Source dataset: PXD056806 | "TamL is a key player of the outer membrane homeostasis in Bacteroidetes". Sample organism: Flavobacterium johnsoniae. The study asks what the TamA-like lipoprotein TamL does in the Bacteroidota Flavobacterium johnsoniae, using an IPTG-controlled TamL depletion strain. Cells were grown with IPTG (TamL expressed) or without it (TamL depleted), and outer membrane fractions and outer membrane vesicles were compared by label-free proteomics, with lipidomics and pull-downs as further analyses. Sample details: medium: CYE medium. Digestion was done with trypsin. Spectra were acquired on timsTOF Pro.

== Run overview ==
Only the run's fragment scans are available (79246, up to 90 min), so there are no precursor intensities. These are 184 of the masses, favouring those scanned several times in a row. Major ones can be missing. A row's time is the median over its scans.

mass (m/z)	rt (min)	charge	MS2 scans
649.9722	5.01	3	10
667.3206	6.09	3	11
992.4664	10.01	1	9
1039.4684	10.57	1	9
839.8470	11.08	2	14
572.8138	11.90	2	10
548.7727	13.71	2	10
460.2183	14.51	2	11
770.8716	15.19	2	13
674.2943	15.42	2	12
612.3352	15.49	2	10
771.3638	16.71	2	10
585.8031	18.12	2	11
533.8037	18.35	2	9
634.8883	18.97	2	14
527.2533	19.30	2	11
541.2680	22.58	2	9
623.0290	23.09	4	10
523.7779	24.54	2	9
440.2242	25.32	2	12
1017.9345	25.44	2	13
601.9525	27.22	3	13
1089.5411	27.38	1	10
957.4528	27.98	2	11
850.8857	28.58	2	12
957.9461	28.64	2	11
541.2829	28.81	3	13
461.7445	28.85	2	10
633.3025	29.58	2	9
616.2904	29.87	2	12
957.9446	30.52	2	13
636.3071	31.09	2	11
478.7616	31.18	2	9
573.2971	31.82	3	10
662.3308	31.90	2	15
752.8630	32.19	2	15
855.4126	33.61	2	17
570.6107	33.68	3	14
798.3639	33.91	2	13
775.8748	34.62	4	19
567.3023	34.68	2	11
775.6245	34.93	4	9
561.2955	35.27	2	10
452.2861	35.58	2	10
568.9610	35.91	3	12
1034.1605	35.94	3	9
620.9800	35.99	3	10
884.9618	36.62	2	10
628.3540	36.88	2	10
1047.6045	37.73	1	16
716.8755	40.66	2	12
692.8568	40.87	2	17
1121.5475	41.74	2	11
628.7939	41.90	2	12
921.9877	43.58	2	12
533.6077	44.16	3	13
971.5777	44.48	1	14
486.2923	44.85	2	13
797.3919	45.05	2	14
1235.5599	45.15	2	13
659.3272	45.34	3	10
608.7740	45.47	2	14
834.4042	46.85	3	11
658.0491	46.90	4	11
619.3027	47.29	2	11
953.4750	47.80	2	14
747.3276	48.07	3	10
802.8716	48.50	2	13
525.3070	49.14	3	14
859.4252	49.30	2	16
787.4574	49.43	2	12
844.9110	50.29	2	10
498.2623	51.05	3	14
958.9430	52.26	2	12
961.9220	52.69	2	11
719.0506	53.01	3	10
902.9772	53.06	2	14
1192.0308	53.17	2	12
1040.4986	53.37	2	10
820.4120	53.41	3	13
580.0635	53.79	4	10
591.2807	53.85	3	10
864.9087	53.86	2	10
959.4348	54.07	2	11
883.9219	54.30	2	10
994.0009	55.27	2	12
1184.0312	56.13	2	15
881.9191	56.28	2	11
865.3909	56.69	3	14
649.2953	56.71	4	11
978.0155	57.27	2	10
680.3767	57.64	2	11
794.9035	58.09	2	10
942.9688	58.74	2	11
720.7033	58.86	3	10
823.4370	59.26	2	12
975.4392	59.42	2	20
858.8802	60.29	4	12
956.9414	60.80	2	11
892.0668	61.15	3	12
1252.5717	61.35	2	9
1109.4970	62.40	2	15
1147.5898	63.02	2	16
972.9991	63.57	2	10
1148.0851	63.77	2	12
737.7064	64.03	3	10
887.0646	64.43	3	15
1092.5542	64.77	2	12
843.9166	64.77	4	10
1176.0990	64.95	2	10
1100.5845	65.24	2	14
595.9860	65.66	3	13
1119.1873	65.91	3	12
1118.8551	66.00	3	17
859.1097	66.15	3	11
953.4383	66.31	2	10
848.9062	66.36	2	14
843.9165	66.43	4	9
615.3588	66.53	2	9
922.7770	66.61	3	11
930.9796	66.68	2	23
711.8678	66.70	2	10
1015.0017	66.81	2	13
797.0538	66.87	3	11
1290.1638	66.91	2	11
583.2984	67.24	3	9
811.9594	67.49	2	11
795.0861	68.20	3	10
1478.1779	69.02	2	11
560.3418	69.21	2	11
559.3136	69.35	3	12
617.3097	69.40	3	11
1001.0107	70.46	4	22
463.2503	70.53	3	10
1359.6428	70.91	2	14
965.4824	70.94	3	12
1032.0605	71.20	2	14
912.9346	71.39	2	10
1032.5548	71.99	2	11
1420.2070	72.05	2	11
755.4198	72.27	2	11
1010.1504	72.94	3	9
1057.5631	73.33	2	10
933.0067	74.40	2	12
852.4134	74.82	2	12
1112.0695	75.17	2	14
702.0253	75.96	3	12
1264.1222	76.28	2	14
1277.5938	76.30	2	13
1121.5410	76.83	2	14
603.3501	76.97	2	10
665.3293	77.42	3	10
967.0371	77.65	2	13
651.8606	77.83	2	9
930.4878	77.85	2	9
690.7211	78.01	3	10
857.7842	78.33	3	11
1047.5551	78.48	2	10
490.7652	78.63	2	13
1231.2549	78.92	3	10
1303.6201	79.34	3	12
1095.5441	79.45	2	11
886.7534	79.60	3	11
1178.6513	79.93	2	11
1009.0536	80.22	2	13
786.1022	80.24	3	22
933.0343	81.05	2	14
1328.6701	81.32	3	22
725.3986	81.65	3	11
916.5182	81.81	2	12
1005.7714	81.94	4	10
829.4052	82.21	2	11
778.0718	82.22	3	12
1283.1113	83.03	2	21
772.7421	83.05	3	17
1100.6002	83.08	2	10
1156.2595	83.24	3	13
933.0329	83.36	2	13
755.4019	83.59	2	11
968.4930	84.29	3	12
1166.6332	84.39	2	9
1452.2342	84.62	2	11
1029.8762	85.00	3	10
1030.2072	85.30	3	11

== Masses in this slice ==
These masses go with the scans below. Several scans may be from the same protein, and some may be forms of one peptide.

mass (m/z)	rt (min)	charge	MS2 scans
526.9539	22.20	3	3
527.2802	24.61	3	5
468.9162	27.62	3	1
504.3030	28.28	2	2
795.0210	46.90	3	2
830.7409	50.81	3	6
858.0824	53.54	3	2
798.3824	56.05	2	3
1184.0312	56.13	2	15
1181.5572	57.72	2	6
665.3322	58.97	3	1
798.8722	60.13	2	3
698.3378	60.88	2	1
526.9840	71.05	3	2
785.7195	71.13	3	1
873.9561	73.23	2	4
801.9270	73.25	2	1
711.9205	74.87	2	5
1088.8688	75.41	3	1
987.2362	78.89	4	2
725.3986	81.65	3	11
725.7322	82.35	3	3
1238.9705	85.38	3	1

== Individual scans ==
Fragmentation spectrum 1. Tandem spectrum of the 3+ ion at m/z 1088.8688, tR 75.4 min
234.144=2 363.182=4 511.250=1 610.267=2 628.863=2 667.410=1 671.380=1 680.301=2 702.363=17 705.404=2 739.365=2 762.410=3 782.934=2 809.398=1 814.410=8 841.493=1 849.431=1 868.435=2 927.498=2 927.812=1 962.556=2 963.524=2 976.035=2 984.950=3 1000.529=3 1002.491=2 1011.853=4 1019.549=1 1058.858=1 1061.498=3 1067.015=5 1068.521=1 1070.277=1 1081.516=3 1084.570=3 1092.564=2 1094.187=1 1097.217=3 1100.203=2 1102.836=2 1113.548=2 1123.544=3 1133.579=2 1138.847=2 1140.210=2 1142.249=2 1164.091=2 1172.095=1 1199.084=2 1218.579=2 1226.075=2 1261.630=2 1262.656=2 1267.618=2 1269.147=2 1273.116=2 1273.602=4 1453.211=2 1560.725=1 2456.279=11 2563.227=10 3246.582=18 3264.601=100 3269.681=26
Annotated peaks: y2 = 234.144, y3 = 363.182, y6 = 702.363, b6 = 739.365, y15-NH3++ = 868.435, b18++ = 1002.491, y9 = 1019.549, b20++ = 1123.544, y10 = 1133.579, y11 = 1261.630, b23-H2O++ = 1273.116, b23-NH3++ = 1273.602, b23 = 2563.227, p = 3264.601
Ranked matches:
1) SYAFNRLPNGSGTFTQVYQNGFLPEIESK, probable

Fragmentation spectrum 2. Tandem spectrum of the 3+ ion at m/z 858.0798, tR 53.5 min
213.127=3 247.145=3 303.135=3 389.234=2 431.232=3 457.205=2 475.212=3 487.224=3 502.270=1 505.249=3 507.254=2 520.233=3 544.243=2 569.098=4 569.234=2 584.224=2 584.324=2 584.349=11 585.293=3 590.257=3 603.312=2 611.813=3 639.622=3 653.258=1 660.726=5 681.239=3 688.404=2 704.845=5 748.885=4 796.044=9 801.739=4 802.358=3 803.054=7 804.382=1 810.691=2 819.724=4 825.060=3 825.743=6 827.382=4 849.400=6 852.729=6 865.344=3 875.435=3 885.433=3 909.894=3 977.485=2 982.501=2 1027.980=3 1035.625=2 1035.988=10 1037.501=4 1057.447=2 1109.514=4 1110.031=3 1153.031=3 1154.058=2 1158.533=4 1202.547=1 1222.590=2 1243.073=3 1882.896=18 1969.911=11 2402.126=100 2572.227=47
Annotated peaks: b5 = 502.270, y5 = 584.349, b6-H2O = 585.293, b6 = 603.312, y11++ = 611.813, y13++ = 704.845, b8 = 804.382, y24+++ = 825.060, y16++ = 849.400, b9 = 875.435, y20++ = 1035.988, y21++ = 1109.514, y22++ = 1153.031, y18 = 1882.896, y19 = 1969.911, y23 = 2402.126, p = 2572.227
Ranked matches:
1) VAPSFTSNATSTADATDHVDPAQLR, probable

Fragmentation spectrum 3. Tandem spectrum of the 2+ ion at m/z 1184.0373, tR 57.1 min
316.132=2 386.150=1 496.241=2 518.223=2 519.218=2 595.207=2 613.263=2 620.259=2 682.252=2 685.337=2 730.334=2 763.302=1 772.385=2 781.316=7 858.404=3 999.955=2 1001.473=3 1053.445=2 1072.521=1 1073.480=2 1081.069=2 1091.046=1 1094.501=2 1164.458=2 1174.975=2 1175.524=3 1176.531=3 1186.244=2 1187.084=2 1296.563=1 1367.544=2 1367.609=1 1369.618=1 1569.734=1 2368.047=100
Annotated peaks: b5 = 595.207, b6 = 682.252, b7-H2O = 763.302, b7 = 781.316, y9 = 1001.473, b10 = 1053.445, y10 = 1072.521, b11-H2O = 1164.458, p-NH3++ = 1175.524, y15-NH3 = 1569.734
Ranked matches:
1) ADYNMSVGQSELASGQAYYNAK, probable

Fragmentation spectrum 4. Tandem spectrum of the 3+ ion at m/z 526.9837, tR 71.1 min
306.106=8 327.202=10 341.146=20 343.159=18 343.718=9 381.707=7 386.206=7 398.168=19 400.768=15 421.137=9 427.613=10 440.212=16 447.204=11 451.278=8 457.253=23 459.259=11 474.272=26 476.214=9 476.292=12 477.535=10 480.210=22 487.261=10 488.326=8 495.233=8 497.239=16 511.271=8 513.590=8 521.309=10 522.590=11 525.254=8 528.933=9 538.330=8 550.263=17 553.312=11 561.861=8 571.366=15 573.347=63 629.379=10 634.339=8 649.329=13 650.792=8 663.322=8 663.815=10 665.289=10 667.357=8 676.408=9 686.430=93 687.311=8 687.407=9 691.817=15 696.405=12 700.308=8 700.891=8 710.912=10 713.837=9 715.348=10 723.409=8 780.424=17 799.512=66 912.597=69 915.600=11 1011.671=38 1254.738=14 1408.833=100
Annotated peaks: internal-LVN = 327.202, internal-PDQ = 341.146, internal-DQV = 343.159, y6++ = 343.718, internal-GPDQ = 398.168, b5 = 440.212, y4-NH3 = 457.253, y4 = 474.272, p-NH3+++ = 521.309, b6-H2O = 550.263, y10-NH3++ = 561.861, y5 = 573.347, b7-H2O = 649.329, y12++ = 676.408, y6 = 686.430, y13-NH3++ = 696.405, b8 = 780.424, y7 = 799.512, y8 = 912.597, y9 = 1011.671, y11 = 1254.738, y13 = 1408.833
Ranked matches:
1) GLGPDQVLILVNGKR, secure

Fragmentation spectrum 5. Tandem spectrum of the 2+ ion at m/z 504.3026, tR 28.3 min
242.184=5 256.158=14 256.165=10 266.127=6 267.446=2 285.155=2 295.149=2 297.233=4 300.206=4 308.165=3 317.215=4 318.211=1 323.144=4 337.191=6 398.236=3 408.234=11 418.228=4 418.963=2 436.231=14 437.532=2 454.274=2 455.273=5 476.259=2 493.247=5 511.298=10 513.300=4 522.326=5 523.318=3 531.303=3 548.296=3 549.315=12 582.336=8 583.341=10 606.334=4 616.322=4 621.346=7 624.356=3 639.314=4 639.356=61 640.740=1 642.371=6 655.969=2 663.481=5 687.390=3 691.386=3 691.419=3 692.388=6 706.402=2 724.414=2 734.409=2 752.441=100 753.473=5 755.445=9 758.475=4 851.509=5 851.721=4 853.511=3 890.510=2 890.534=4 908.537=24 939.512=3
Annotated peaks: b3 = 256.165, internal-AGH = 266.127, y3 = 317.215, internal-GAGH = 323.144, b8-H2O++ = 337.191, y4 = 454.274, y5 = 511.298, y6 = 582.336, y7 = 639.356, b8 = 691.386, y8 = 752.441, y9 = 851.509, y10 = 908.537
Ranked matches:
1) VGVLGAGHLGK, secure

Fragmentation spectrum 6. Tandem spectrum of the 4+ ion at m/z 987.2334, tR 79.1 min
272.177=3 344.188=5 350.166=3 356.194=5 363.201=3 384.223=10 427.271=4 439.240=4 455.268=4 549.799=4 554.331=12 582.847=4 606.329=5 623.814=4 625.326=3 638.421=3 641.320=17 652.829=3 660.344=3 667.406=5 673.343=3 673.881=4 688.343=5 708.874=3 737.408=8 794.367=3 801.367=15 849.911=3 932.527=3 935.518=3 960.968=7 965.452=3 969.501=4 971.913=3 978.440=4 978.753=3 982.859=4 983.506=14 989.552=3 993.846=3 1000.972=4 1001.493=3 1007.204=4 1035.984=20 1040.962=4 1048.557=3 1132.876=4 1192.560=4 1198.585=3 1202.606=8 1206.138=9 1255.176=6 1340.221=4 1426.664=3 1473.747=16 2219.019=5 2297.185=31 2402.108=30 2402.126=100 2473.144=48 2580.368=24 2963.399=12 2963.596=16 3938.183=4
Annotated peaks: no assignments
Ranked matches: unknown

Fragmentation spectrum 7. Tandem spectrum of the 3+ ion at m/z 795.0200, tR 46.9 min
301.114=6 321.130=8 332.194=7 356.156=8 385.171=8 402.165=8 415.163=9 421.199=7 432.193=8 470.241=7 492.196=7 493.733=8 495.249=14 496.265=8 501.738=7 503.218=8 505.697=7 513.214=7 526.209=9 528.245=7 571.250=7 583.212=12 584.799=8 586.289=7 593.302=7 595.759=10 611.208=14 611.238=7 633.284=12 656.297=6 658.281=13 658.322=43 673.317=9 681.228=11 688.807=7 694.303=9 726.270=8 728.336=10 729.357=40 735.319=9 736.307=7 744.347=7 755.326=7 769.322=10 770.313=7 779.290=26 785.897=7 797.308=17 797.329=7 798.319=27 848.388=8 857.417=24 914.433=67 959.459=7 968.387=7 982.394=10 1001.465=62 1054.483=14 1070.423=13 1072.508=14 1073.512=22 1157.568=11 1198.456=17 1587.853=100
Annotated peaks: y3 = 332.194, internal-GQSE = 402.165, internal-NMSV = 432.193, y4 = 495.249, y10-NH3++ = 528.245, y11++ = 593.302, b5 = 611.208, y5 = 658.322, y19+++ = 673.317, b6-NH3 = 681.228, y6 = 729.357, a7 = 769.322, b7-H2O = 779.290, b7 = 797.308, y7 = 857.417, y8 = 914.433, b9 = 982.394, y9 = 1001.465, y10-H2O = 1054.483, y10 = 1072.508, b11 = 1198.456
Ranked matches:
1) SDYNMSVGQSELASGQAYYNAK, uncertain
2) ADYNM(+15.99)SVGQSELASGQAYYNAK, outside chance

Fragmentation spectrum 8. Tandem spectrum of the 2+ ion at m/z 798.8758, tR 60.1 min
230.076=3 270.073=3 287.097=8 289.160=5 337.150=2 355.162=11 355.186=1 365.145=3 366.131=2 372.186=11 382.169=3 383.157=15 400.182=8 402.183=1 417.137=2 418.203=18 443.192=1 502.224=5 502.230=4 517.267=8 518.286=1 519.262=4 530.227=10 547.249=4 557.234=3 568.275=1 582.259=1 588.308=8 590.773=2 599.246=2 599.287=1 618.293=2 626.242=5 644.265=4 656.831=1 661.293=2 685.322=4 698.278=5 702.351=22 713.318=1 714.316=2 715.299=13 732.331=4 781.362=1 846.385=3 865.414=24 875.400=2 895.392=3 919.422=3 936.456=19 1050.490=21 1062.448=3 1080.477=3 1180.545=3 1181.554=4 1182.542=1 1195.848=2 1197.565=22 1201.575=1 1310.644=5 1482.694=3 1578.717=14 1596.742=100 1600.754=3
Annotated peaks: b2 = 230.076, b3-NH3 = 270.073, b3 = 287.097, y2 = 289.160, a4 = 372.186, b4-H2O = 382.169, b4-NH3 = 383.157, b4 = 400.182, y3 = 418.203, y4 = 517.267, b5-NH3 = 530.227, b5 = 547.249, y5 = 588.308, y10-NH3++ = 590.773, y10++ = 599.287, b6-NH3 = 644.265, b6 = 661.293, y6-NH3 = 685.322, y6 = 702.351, b7-H2O = 714.316, b7-NH3 = 715.299, b7 = 732.331, y7 = 865.414, b8 = 895.392, y8-NH3 = 919.422, y8 = 936.456, y9 = 1050.490, b10 = 1080.477, y10-NH3 = 1180.545, y10-NH3 isotope = 1181.554, y10 = 1197.565, y11 = 1310.644, y13 = 1482.694, p = 1596.742
Ranked matches:
1) NN(+0.98)GIFNAYNAVENR, secure

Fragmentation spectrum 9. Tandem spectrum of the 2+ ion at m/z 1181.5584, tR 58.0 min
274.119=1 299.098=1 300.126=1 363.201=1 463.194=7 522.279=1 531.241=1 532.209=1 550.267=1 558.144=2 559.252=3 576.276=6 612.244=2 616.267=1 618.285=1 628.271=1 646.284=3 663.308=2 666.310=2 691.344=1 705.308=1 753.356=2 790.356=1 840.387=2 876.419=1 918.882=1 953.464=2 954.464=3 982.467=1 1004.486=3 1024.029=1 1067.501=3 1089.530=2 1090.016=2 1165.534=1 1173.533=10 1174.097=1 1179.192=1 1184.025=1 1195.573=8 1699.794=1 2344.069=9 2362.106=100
Annotated peaks: b3 = 300.126, b4 = 463.194, b5-NH3 = 559.252, b5 = 576.276, b6-NH3 = 646.284, b6 = 663.308, y6 = 666.310, y7 = 753.356, y8 = 840.387, b9 = 876.419, y9 = 953.464, b10 = 1004.486, y10 = 1067.501, y12 = 1195.573, y17 = 1699.794, p = 2362.106
Ranked matches:
1) NANYISGGVQYGANLSSGSNNFK, secure

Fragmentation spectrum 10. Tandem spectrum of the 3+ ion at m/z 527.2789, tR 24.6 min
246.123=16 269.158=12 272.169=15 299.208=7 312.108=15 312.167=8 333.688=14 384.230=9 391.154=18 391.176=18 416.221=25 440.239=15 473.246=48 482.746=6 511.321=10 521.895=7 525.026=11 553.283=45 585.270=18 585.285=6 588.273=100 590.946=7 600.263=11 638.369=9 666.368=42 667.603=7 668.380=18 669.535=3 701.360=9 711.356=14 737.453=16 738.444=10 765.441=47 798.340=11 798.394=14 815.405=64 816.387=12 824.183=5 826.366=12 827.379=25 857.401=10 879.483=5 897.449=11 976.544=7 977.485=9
Annotated peaks: y3-NH3 = 312.167, b6++ = 333.688, y4 = 416.221, b8++ = 440.239, y5 = 473.246, b5 = 553.283, y6 = 588.273, a6 = 638.369, b6 = 666.368, y7 = 701.360, b7 = 765.441, y8 = 815.405, b8 = 879.483, y9-NH3 = 897.449
Ranked matches:
1) RHTSALVNIN(+0.98)GSPGR, secure

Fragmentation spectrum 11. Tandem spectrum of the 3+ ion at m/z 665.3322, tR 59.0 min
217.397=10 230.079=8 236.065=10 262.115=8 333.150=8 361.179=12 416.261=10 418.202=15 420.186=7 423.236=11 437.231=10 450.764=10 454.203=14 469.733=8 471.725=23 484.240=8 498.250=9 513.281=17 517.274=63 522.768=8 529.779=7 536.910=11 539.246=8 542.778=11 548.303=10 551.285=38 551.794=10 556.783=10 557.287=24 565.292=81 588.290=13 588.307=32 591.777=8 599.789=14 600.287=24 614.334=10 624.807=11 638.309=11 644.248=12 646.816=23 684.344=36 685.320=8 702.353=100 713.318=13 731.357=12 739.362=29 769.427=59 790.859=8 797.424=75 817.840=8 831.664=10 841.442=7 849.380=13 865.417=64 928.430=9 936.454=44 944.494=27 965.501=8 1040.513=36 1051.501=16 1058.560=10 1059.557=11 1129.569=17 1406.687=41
Against scan 8, this peptide measures about 397.24 Da heavier. Shared peaks include that scan's y3, y4, y5, y6, y7 and y8. Moved by the same mass: that scan's b3 to 684.344 (b7 here), b4 to 797.424 (b8 here), b5 to 944.494 (b9 here), b7 to 1129.569 (b11 here).
Annotated peaks: internal-N(+0.98)N = 230.079, y3 = 418.202, internal-AYNA = 420.186, b5 = 513.281, y4 = 517.274, b10++ = 529.779, b11-NH3++ = 556.783, b11++ = 565.292, y5 = 588.307, b12-NH3++ = 638.309, b12++ = 646.816, b7 = 684.344, y6-NH3 = 685.320, y6 = 702.353, b14++ = 739.362, a8 = 769.427, b8 = 797.424, y7 = 865.417, y8 = 936.454, b9 = 944.494, b10-H2O = 1040.513, b11 = 1129.569, b13 = 1406.687
Ranked matches:
1) AGIRN(+0.98)NGIFNAYNAVENR, favoured
2) AGIRNN(+0.98)GIFNAYNAVENR, outside chance

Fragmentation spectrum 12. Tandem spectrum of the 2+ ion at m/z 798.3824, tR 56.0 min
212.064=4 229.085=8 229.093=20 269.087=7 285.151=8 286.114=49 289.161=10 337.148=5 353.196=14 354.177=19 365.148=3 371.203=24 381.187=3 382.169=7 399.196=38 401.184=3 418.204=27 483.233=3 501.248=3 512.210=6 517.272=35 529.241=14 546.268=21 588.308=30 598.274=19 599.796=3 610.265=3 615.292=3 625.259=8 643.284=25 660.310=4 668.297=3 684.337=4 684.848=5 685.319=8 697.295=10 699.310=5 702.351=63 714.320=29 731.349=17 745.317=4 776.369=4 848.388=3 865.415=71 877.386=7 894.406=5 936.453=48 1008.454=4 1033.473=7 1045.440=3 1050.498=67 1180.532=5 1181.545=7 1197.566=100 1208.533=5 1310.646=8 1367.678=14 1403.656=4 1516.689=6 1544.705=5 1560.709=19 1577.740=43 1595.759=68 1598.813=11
Relative to scan 8, the neutral mass is about 0.99 Da lighter. Recurring here: that scan's y4, y5, y6, y7, y8, y9, y10 and y11. Moved by the same mass: scan 8's b2 to 229.093, b3 to 286.114, b4 to 399.196, b5 to 546.268, b6 to 660.310.
Annotated peaks: b2-NH3 = 212.064, b2 = 229.093, b3-NH3 = 269.087, b3 = 286.114, y2 = 289.161, a4 = 371.203, b4-H2O = 381.187, b4-NH3 = 382.169, b4 = 399.196, y3-NH3 = 401.184, y3 = 418.204, y4 = 517.272, b5-NH3 = 529.241, b5 = 546.268, y5 = 588.308, b6-NH3 = 643.284, b6 = 660.310, y12++ = 684.337, y6-NH3 = 685.319, y6 = 702.351, b7-NH3 = 714.320, b7 = 731.349, y7-NH3 = 848.388, y7 = 865.415, b8-NH3 = 877.386, b8 = 894.406, y8 = 936.453, b9 = 1008.454, y9-NH3 = 1033.473, y9 = 1050.498, y10-NH3 = 1180.532, y10-NH3 isotope = 1181.545, y10 = 1197.566, y11 = 1310.646, y12 = 1367.678, p = 1595.759
Ranked matches:
1) NNGIFNAYNAVENR, secure

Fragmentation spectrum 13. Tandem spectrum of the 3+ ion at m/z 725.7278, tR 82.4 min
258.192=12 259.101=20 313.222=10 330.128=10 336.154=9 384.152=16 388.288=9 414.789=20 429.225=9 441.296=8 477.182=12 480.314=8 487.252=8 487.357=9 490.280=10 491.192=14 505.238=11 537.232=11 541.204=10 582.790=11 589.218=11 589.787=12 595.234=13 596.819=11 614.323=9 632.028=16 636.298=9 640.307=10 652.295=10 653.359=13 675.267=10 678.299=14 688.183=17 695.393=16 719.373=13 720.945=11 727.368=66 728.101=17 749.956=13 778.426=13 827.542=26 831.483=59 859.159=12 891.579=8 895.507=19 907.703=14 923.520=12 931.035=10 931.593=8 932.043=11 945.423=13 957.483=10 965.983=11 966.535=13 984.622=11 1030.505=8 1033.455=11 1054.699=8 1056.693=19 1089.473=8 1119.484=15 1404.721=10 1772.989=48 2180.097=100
Annotated peaks: no assignments
Ranked matches: unassigned

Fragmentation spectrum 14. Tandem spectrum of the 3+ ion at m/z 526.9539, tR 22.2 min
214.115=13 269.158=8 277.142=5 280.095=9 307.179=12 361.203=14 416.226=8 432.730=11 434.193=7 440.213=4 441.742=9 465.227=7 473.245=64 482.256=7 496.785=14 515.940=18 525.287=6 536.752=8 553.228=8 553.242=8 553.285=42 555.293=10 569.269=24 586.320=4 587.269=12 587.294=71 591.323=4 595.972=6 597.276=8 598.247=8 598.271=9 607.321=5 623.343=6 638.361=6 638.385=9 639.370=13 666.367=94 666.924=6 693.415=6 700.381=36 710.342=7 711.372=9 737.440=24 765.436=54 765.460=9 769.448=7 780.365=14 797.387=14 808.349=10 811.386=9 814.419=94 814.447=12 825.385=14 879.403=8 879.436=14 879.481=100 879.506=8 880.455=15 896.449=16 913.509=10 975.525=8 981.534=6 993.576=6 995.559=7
Compared with scan 10, the neutral mass is about 0.98 Da lighter. Shared peaks include that scan's b5, b6, b7, b8, y4 and y5. Shifted by that mass: scan 10's y6 to 587.294, y7 to 700.381, y8 to 814.419.
Annotated peaks: b5++ = 277.142, y4 = 416.226, b4-NH3 = 465.227, y5 = 473.245, b4 = 482.256, b9++ = 496.785, a5 = 525.287, b5 = 553.285, y6-H2O = 569.269, y6 = 587.294, b6 = 666.367, y7 = 700.381, a7 = 737.440, b7 = 765.436, y8-NH3 = 797.387, y8 = 814.419, b8 = 879.481, y9-NH3 = 896.449, b9-NH3 = 975.525
Ranked matches:
1) RHTSALVNINGSPGR, secure

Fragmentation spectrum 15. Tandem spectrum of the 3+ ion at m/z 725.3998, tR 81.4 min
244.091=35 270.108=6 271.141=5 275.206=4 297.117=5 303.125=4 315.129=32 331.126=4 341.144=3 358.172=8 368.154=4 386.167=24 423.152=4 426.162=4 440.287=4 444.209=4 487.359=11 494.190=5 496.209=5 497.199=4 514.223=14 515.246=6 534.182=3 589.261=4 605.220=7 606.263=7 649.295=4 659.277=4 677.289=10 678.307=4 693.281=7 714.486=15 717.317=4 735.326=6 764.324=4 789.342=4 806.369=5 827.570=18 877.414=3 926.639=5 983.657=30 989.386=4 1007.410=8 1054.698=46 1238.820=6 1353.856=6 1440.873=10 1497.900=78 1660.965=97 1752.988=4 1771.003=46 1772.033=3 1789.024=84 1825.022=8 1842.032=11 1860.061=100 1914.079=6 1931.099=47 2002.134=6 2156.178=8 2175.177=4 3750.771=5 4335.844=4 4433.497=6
Annotated peaks: b3 = 244.091, internal-AAQ = 271.141, y2 = 275.206, b4-H2O = 297.117, b4 = 315.129, internal-GSDA = 331.126, a5 = 358.172, b5-H2O = 368.154, b5 = 386.167, internal-YGSD = 423.152, internal-VINI = 440.287, y4 = 487.359, b6-H2O = 496.209, b6-NH3 = 497.199, b6 = 514.223, a7 = 649.295, b7-H2O = 659.277, b7 = 677.289, y6 = 714.486, y7 = 827.570, y8 = 926.639, y9 = 983.657, b11-H2O = 989.386, b11 = 1007.410, y10 = 1054.698, y12 = 1238.820, y13 = 1353.856, y14 = 1440.873, y15 = 1497.900, y16 = 1660.965, y17-H2O = 1771.003, y17 = 1789.024, y18-H2O = 1842.032, y18 = 1860.061, y19-NH3 = 1914.079, y19 = 1931.099, y20 = 2002.134
Ranked matches:
1) DGAAAQYGSDAIAGVINIVLKK, secure

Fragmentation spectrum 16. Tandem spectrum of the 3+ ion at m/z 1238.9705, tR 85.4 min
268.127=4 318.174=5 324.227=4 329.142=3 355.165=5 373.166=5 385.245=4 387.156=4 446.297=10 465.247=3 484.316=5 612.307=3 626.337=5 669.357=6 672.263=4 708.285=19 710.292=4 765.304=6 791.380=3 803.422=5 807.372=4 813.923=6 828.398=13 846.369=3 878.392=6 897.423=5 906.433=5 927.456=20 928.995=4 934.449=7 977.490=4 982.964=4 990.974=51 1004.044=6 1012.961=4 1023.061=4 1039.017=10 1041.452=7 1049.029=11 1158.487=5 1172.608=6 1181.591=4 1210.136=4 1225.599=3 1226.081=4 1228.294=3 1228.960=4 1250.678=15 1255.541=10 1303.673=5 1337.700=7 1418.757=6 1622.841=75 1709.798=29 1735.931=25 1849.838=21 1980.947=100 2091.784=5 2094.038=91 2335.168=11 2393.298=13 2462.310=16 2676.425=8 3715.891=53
Annotated peaks: y3 = 318.174, y6-H2O++ = 355.165, b4 = 387.156, y4 = 465.247, y5 = 612.307, y12++ = 669.357, b7 = 708.285, b8 = 765.304, y7 = 828.398, b9 = 878.392, y8 = 927.456, b10 = 1041.452, y11 = 1250.678, b12 = 1255.541, y12 = 1337.700, b17 = 1709.798
Ranked matches:
1) AGEEASYGLYDVNGALVSGILPSNSPLIVTDFFGNK, probable

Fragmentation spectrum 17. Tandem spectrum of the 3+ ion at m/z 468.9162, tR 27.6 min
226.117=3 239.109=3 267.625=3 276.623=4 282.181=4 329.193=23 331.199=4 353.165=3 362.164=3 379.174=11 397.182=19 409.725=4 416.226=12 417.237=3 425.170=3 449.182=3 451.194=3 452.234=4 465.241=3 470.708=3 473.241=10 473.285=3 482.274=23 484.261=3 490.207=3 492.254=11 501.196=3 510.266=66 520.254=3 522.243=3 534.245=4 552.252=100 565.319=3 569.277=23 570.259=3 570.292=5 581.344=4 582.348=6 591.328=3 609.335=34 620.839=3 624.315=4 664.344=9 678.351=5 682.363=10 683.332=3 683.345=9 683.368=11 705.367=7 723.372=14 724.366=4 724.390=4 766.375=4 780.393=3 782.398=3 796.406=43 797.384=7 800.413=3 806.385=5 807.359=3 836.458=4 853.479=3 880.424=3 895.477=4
Annotated peaks: no assignments
Ranked matches: unidentified

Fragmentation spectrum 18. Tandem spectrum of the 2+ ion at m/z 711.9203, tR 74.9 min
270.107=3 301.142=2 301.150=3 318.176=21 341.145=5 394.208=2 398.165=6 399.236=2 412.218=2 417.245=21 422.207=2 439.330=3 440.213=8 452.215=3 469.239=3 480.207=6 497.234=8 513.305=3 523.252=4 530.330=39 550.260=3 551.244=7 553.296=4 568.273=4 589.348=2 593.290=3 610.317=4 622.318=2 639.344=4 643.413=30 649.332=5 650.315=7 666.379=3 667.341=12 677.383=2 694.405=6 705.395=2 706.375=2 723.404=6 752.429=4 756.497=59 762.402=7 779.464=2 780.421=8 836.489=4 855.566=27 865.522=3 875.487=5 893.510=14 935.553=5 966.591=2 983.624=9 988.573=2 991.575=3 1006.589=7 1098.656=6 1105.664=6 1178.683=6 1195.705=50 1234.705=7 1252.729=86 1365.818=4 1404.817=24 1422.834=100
Relative to scan 4, the neutral mass is about 156.10 Da lighter. Shared peaks include scan 4's b5 and b8. Moved by the same mass: scan 4's y4 to 318.176 (y3 here), y5 to 417.245 (y4 here), y6 to 530.330 (y5 here), y7 to 643.413 (y6 here), y8 to 756.497 (y7 here).
Annotated peaks: internal-GPD = 270.107, y3-NH3 = 301.150, y3 = 318.176, internal-PDQ = 341.145, internal-GPDQ = 398.165, y4-H2O = 399.236, a5 = 412.218, y4 = 417.245, b5-H2O = 422.207, internal-VLIL = 439.330, b5 = 440.213, y5-NH3 = 513.305, y5 = 530.330, b6-H2O = 550.260, b6-NH3 = 551.244, internal-PDQVL = 553.296, b6 = 568.273, y11-H2O++ = 589.348, a7 = 639.344, y6 = 643.413, b7-H2O = 649.332, b7-NH3 = 650.315, internal-PDQVLI = 666.379, b7 = 667.341, a8 = 752.429, y7 = 756.497, b8 = 780.421, y8 = 855.566, b9 = 893.510, y9-NH3 = 966.591, y9 = 983.624, b10-H2O = 988.573, b10 = 1006.589, y10 = 1098.656, b11 = 1105.664, y11-NH3 = 1178.683, y11 = 1195.705, y12-H2O = 1234.705, y12 = 1252.729, y13 = 1365.818, p = 1422.834
Ranked matches:
1) GLGPDQVLILVNGK, secure

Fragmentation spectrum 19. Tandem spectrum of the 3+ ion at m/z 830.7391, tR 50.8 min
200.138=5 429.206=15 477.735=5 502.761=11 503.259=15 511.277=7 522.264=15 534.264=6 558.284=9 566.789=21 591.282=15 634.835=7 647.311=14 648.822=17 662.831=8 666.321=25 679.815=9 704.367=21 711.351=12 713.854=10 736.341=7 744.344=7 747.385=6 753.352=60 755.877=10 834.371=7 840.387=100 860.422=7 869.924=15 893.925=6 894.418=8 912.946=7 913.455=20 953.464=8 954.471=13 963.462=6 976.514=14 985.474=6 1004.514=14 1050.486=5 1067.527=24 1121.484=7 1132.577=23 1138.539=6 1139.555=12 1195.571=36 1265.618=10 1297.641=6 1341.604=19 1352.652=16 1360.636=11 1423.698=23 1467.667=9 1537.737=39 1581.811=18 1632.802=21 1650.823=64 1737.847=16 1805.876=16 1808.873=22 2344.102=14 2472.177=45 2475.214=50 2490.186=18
Against scan 9, the neutral mass is about 128.09 Da heavier. Shared peaks include that scan's y6, y7, y8, y9 and y12. Shifted by that mass: scan 9's b4 to 591.282 (b5 here), b5 to 704.367 (b6 here), b9 to 1004.514 (b10 here), b10 to 1132.577 (b11 here).
Annotated peaks: b10++ = 502.761, y4 = 522.264, y10++ = 534.264, b11-NH3++ = 558.284, b11++ = 566.789, b5 = 591.282, y6 = 666.321, y13++ = 679.815, b6 = 704.367, y7 = 753.352, y8 = 840.387, b17-H2O++ = 860.422, y18++ = 893.925, b18++ = 912.946, y9 = 953.464, a10 = 976.514, b10 = 1004.514, y10-NH3 = 1050.486, y10 = 1067.527, b11 = 1132.577, y11 = 1138.539, y12 = 1195.571, y13-NH3 = 1341.604, b13 = 1352.652, b14 = 1423.698, b15 = 1537.737, b16-H2O = 1632.802, b16 = 1650.823, b17 = 1737.847, b23 = 2344.102, p = 2490.186
Ranked matches:
1) KNANYISGGVQYGANLSSGSNNFK, secure

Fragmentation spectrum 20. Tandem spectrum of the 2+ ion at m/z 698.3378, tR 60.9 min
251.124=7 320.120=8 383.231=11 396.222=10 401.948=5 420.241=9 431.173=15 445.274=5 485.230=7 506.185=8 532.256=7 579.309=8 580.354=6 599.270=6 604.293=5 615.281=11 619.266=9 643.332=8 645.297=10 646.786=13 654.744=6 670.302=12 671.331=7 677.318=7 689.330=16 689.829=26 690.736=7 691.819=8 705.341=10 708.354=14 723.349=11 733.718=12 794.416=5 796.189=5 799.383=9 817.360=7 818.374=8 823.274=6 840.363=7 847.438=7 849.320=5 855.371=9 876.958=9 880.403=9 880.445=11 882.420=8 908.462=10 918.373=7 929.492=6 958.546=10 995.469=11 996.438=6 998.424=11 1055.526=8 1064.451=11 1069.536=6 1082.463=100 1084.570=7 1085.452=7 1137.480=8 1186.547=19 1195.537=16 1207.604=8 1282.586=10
Annotated peaks: b4-H2O = 383.231, y5 = 579.309, b7-H2O = 670.302, p-H2O++ = 689.330, p-NH3++ = 689.829, y6 = 708.354, b8 = 817.360, y8 = 880.403, y10-H2O = 1064.451, y10 = 1082.463, y11 = 1195.537, y12 = 1282.586
Ranked matches:
1) LSISDDGEGFDIK, secure

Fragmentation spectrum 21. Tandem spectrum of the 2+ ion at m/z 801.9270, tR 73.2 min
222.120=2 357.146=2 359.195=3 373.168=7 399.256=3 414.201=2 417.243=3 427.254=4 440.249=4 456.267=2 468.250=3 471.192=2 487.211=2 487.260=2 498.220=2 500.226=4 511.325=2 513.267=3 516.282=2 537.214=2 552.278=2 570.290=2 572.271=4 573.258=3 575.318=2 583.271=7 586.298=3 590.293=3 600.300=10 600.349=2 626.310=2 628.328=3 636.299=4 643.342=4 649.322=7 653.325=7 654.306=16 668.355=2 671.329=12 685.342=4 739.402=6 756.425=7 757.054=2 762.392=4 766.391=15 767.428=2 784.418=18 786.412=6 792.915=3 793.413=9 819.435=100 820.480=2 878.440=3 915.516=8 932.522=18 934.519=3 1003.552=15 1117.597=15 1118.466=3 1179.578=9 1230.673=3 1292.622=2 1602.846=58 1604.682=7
Annotated peaks: b4 = 373.168, y3 = 417.243, b5-H2O = 468.250, internal-PSFAI = 516.282, b6-NH3 = 583.271, b6 = 600.300, a7 = 643.342, b7-H2O = 653.325, b7-NH3 = 654.306, b7 = 671.329, a8 = 756.425, b8 = 784.418, p-H2O++ = 792.915, p-NH3++ = 793.413, y7 = 819.435, y8 = 932.522, y9 = 1003.552, y10 = 1117.597, y11 = 1230.673, p = 1602.846
Ranked matches:
1) VGTDLNAIPSFAIER, probable

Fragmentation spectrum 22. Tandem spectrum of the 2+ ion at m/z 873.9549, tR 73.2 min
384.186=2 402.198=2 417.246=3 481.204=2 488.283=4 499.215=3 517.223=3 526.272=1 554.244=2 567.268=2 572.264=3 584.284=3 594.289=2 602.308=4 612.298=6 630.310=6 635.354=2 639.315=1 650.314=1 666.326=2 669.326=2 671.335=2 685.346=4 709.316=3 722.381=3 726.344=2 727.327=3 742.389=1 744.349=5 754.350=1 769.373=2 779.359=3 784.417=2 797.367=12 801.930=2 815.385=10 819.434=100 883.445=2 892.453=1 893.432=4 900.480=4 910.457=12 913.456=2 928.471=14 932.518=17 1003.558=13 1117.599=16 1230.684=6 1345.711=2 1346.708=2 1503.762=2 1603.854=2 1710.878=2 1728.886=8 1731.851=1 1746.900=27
Compared with scan 21, this peptide measures about 144.06 Da heavier. Recurring here: scan 21's y3, y7, y8, y9, y10 and y11. Shifted by that mass: that scan's b4 to 517.223 (b6 here), b6 to 744.349 (b8 here), b7 to 815.385 (b9 here), b8 to 928.471 (b10 here).
Annotated peaks: b5-H2O = 384.186, b5 = 402.198, y3 = 417.246, y4 = 488.283, b6-H2O = 499.215, b6 = 517.223, b7-H2O = 612.298, b7 = 630.310, y5 = 635.354, y6 = 722.381, b8-H2O = 726.344, b8-NH3 = 727.327, b8 = 744.349, y15++ = 801.930, b9 = 815.385, y7 = 819.434, a10 = 900.480, b10-H2O = 910.457, b10 = 928.471, y8 = 932.518, y9 = 1003.558, y10 = 1117.599, y11 = 1230.684, y12 = 1345.711, y12 isotope = 1346.708, y14 = 1503.762, p = 1746.900
Ranked matches:
1) GSVGTDLNAIPSFAIER, secure

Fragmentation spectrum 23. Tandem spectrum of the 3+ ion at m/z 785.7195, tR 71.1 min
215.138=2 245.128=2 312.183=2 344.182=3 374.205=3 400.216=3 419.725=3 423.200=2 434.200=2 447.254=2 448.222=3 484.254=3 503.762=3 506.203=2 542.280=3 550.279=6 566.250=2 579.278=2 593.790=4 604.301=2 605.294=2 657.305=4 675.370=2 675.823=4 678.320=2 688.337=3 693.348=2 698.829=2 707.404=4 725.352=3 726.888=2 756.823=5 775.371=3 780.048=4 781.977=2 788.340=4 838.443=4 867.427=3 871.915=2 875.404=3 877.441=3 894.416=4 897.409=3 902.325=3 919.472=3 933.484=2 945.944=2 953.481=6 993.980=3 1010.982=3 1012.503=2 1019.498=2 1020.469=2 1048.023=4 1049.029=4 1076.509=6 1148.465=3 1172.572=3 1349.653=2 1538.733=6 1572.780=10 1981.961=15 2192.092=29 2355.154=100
Annotated peaks: internal-LTE = 344.182, b3 = 374.205, y7++ = 419.725, internal-PLTET = 542.280, y10++ = 550.279, y11++ = 593.790, b5 = 604.301, y6 = 725.352, y14++ = 775.371, p-NH3+++ = 780.048, y7 = 838.443, y16-H2O++ = 867.427, b8-H2O = 875.404, y8-H2O = 877.441, y19++ = 1048.023, b19++ = 1076.509, y12 = 1349.653, y18 = 1981.961, y20 = 2192.092, p = 2355.154
Ranked matches:
1) YPLTETTSLYSFGGISYRN(+0.98)GK, probable

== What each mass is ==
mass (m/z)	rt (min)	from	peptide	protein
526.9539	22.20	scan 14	RHTSALVNINGSPGR	TonB-dependent receptor, plug (A5FJU2)
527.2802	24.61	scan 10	RHTSALVNIN(+0.98)GSPGR	TonB-dependent receptor, plug (A5FJU2)
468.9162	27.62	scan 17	not assigned	-
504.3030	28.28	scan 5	VGVLGAGHLGK	Predicted dehydrogenase (A0A1M5MCV3)
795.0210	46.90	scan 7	SDYNMSVGQSELASGQAYYNAK (uncertain)	-
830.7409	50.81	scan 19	KNANYISGGVQYGANLSSGSNNFK	TonB-dependent receptor, plug (A5FJU2)
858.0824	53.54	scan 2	VAPSFTSNATSTADATDHVDPAQLR	TonB-dependent receptor, plug (A5FJU2)
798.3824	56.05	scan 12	NNGIFNAYNAVENR	TonB-dependent receptor, plug (A5FJU2)
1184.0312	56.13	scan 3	ADYNMSVGQSELASGQAYYNAK	TonB-dependent receptor, plug (A5FJU2)
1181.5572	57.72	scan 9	NANYISGGVQYGANLSSGSNNFK	TonB-dependent receptor, plug (A5FJU2)
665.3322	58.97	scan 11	AGIRN(+0.98)NGIFNAYNAVENR (site uncertain)	TonB-dependent receptor, plug (A5FJU2)
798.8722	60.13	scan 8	NN(+0.98)GIFNAYNAVENR	TonB-dependent receptor, plug (A5FJU2)
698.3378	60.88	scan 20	LSISDDGEGFDIK	histidine kinase (A5FI60)
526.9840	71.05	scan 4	GLGPDQVLILVNGKR	TonB-dependent receptor, plug (A5FJU2)
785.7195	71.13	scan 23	YPLTETTSLYSFGGISYRN(+0.98)GK	TonB-dependent receptor, plug (A5FJU2)
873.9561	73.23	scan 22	GSVGTDLNAIPSFAIER	TonB-dependent receptor, plug (A5FJU2)
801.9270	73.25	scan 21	VGTDLNAIPSFAIER	TonB-dependent receptor, plug (A5FJU2)
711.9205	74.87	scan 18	GLGPDQVLILVNGK	TonB-dependent receptor, plug (A5FJU2)
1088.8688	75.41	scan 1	SYAFNRLPNGSGTFTQVYQNGFLPEIESK	TonB-dependent receptor, plug (A5FJU2)
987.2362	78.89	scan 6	not assigned	-
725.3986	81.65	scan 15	DGAAAQYGSDAIAGVINIVLKK	TonB-dependent receptor, plug (A5FJU2)
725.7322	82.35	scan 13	not assigned	-
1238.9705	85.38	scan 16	AGEEASYGLYDVNGALVSGILPSNSPLIVTDFFGNK	a variant or close relative of TonB-dependent receptor, plug (A5FJU2)

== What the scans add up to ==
- Scans 1, 2, 3, 4, 8, 9, 10, 11, 12, 14, 15, 16, 18, 19, 21, 22 and 23: 15 peptides of TonB-dependent receptor, plug (Fjoh_1490, A5FJU2) or of its close relatives.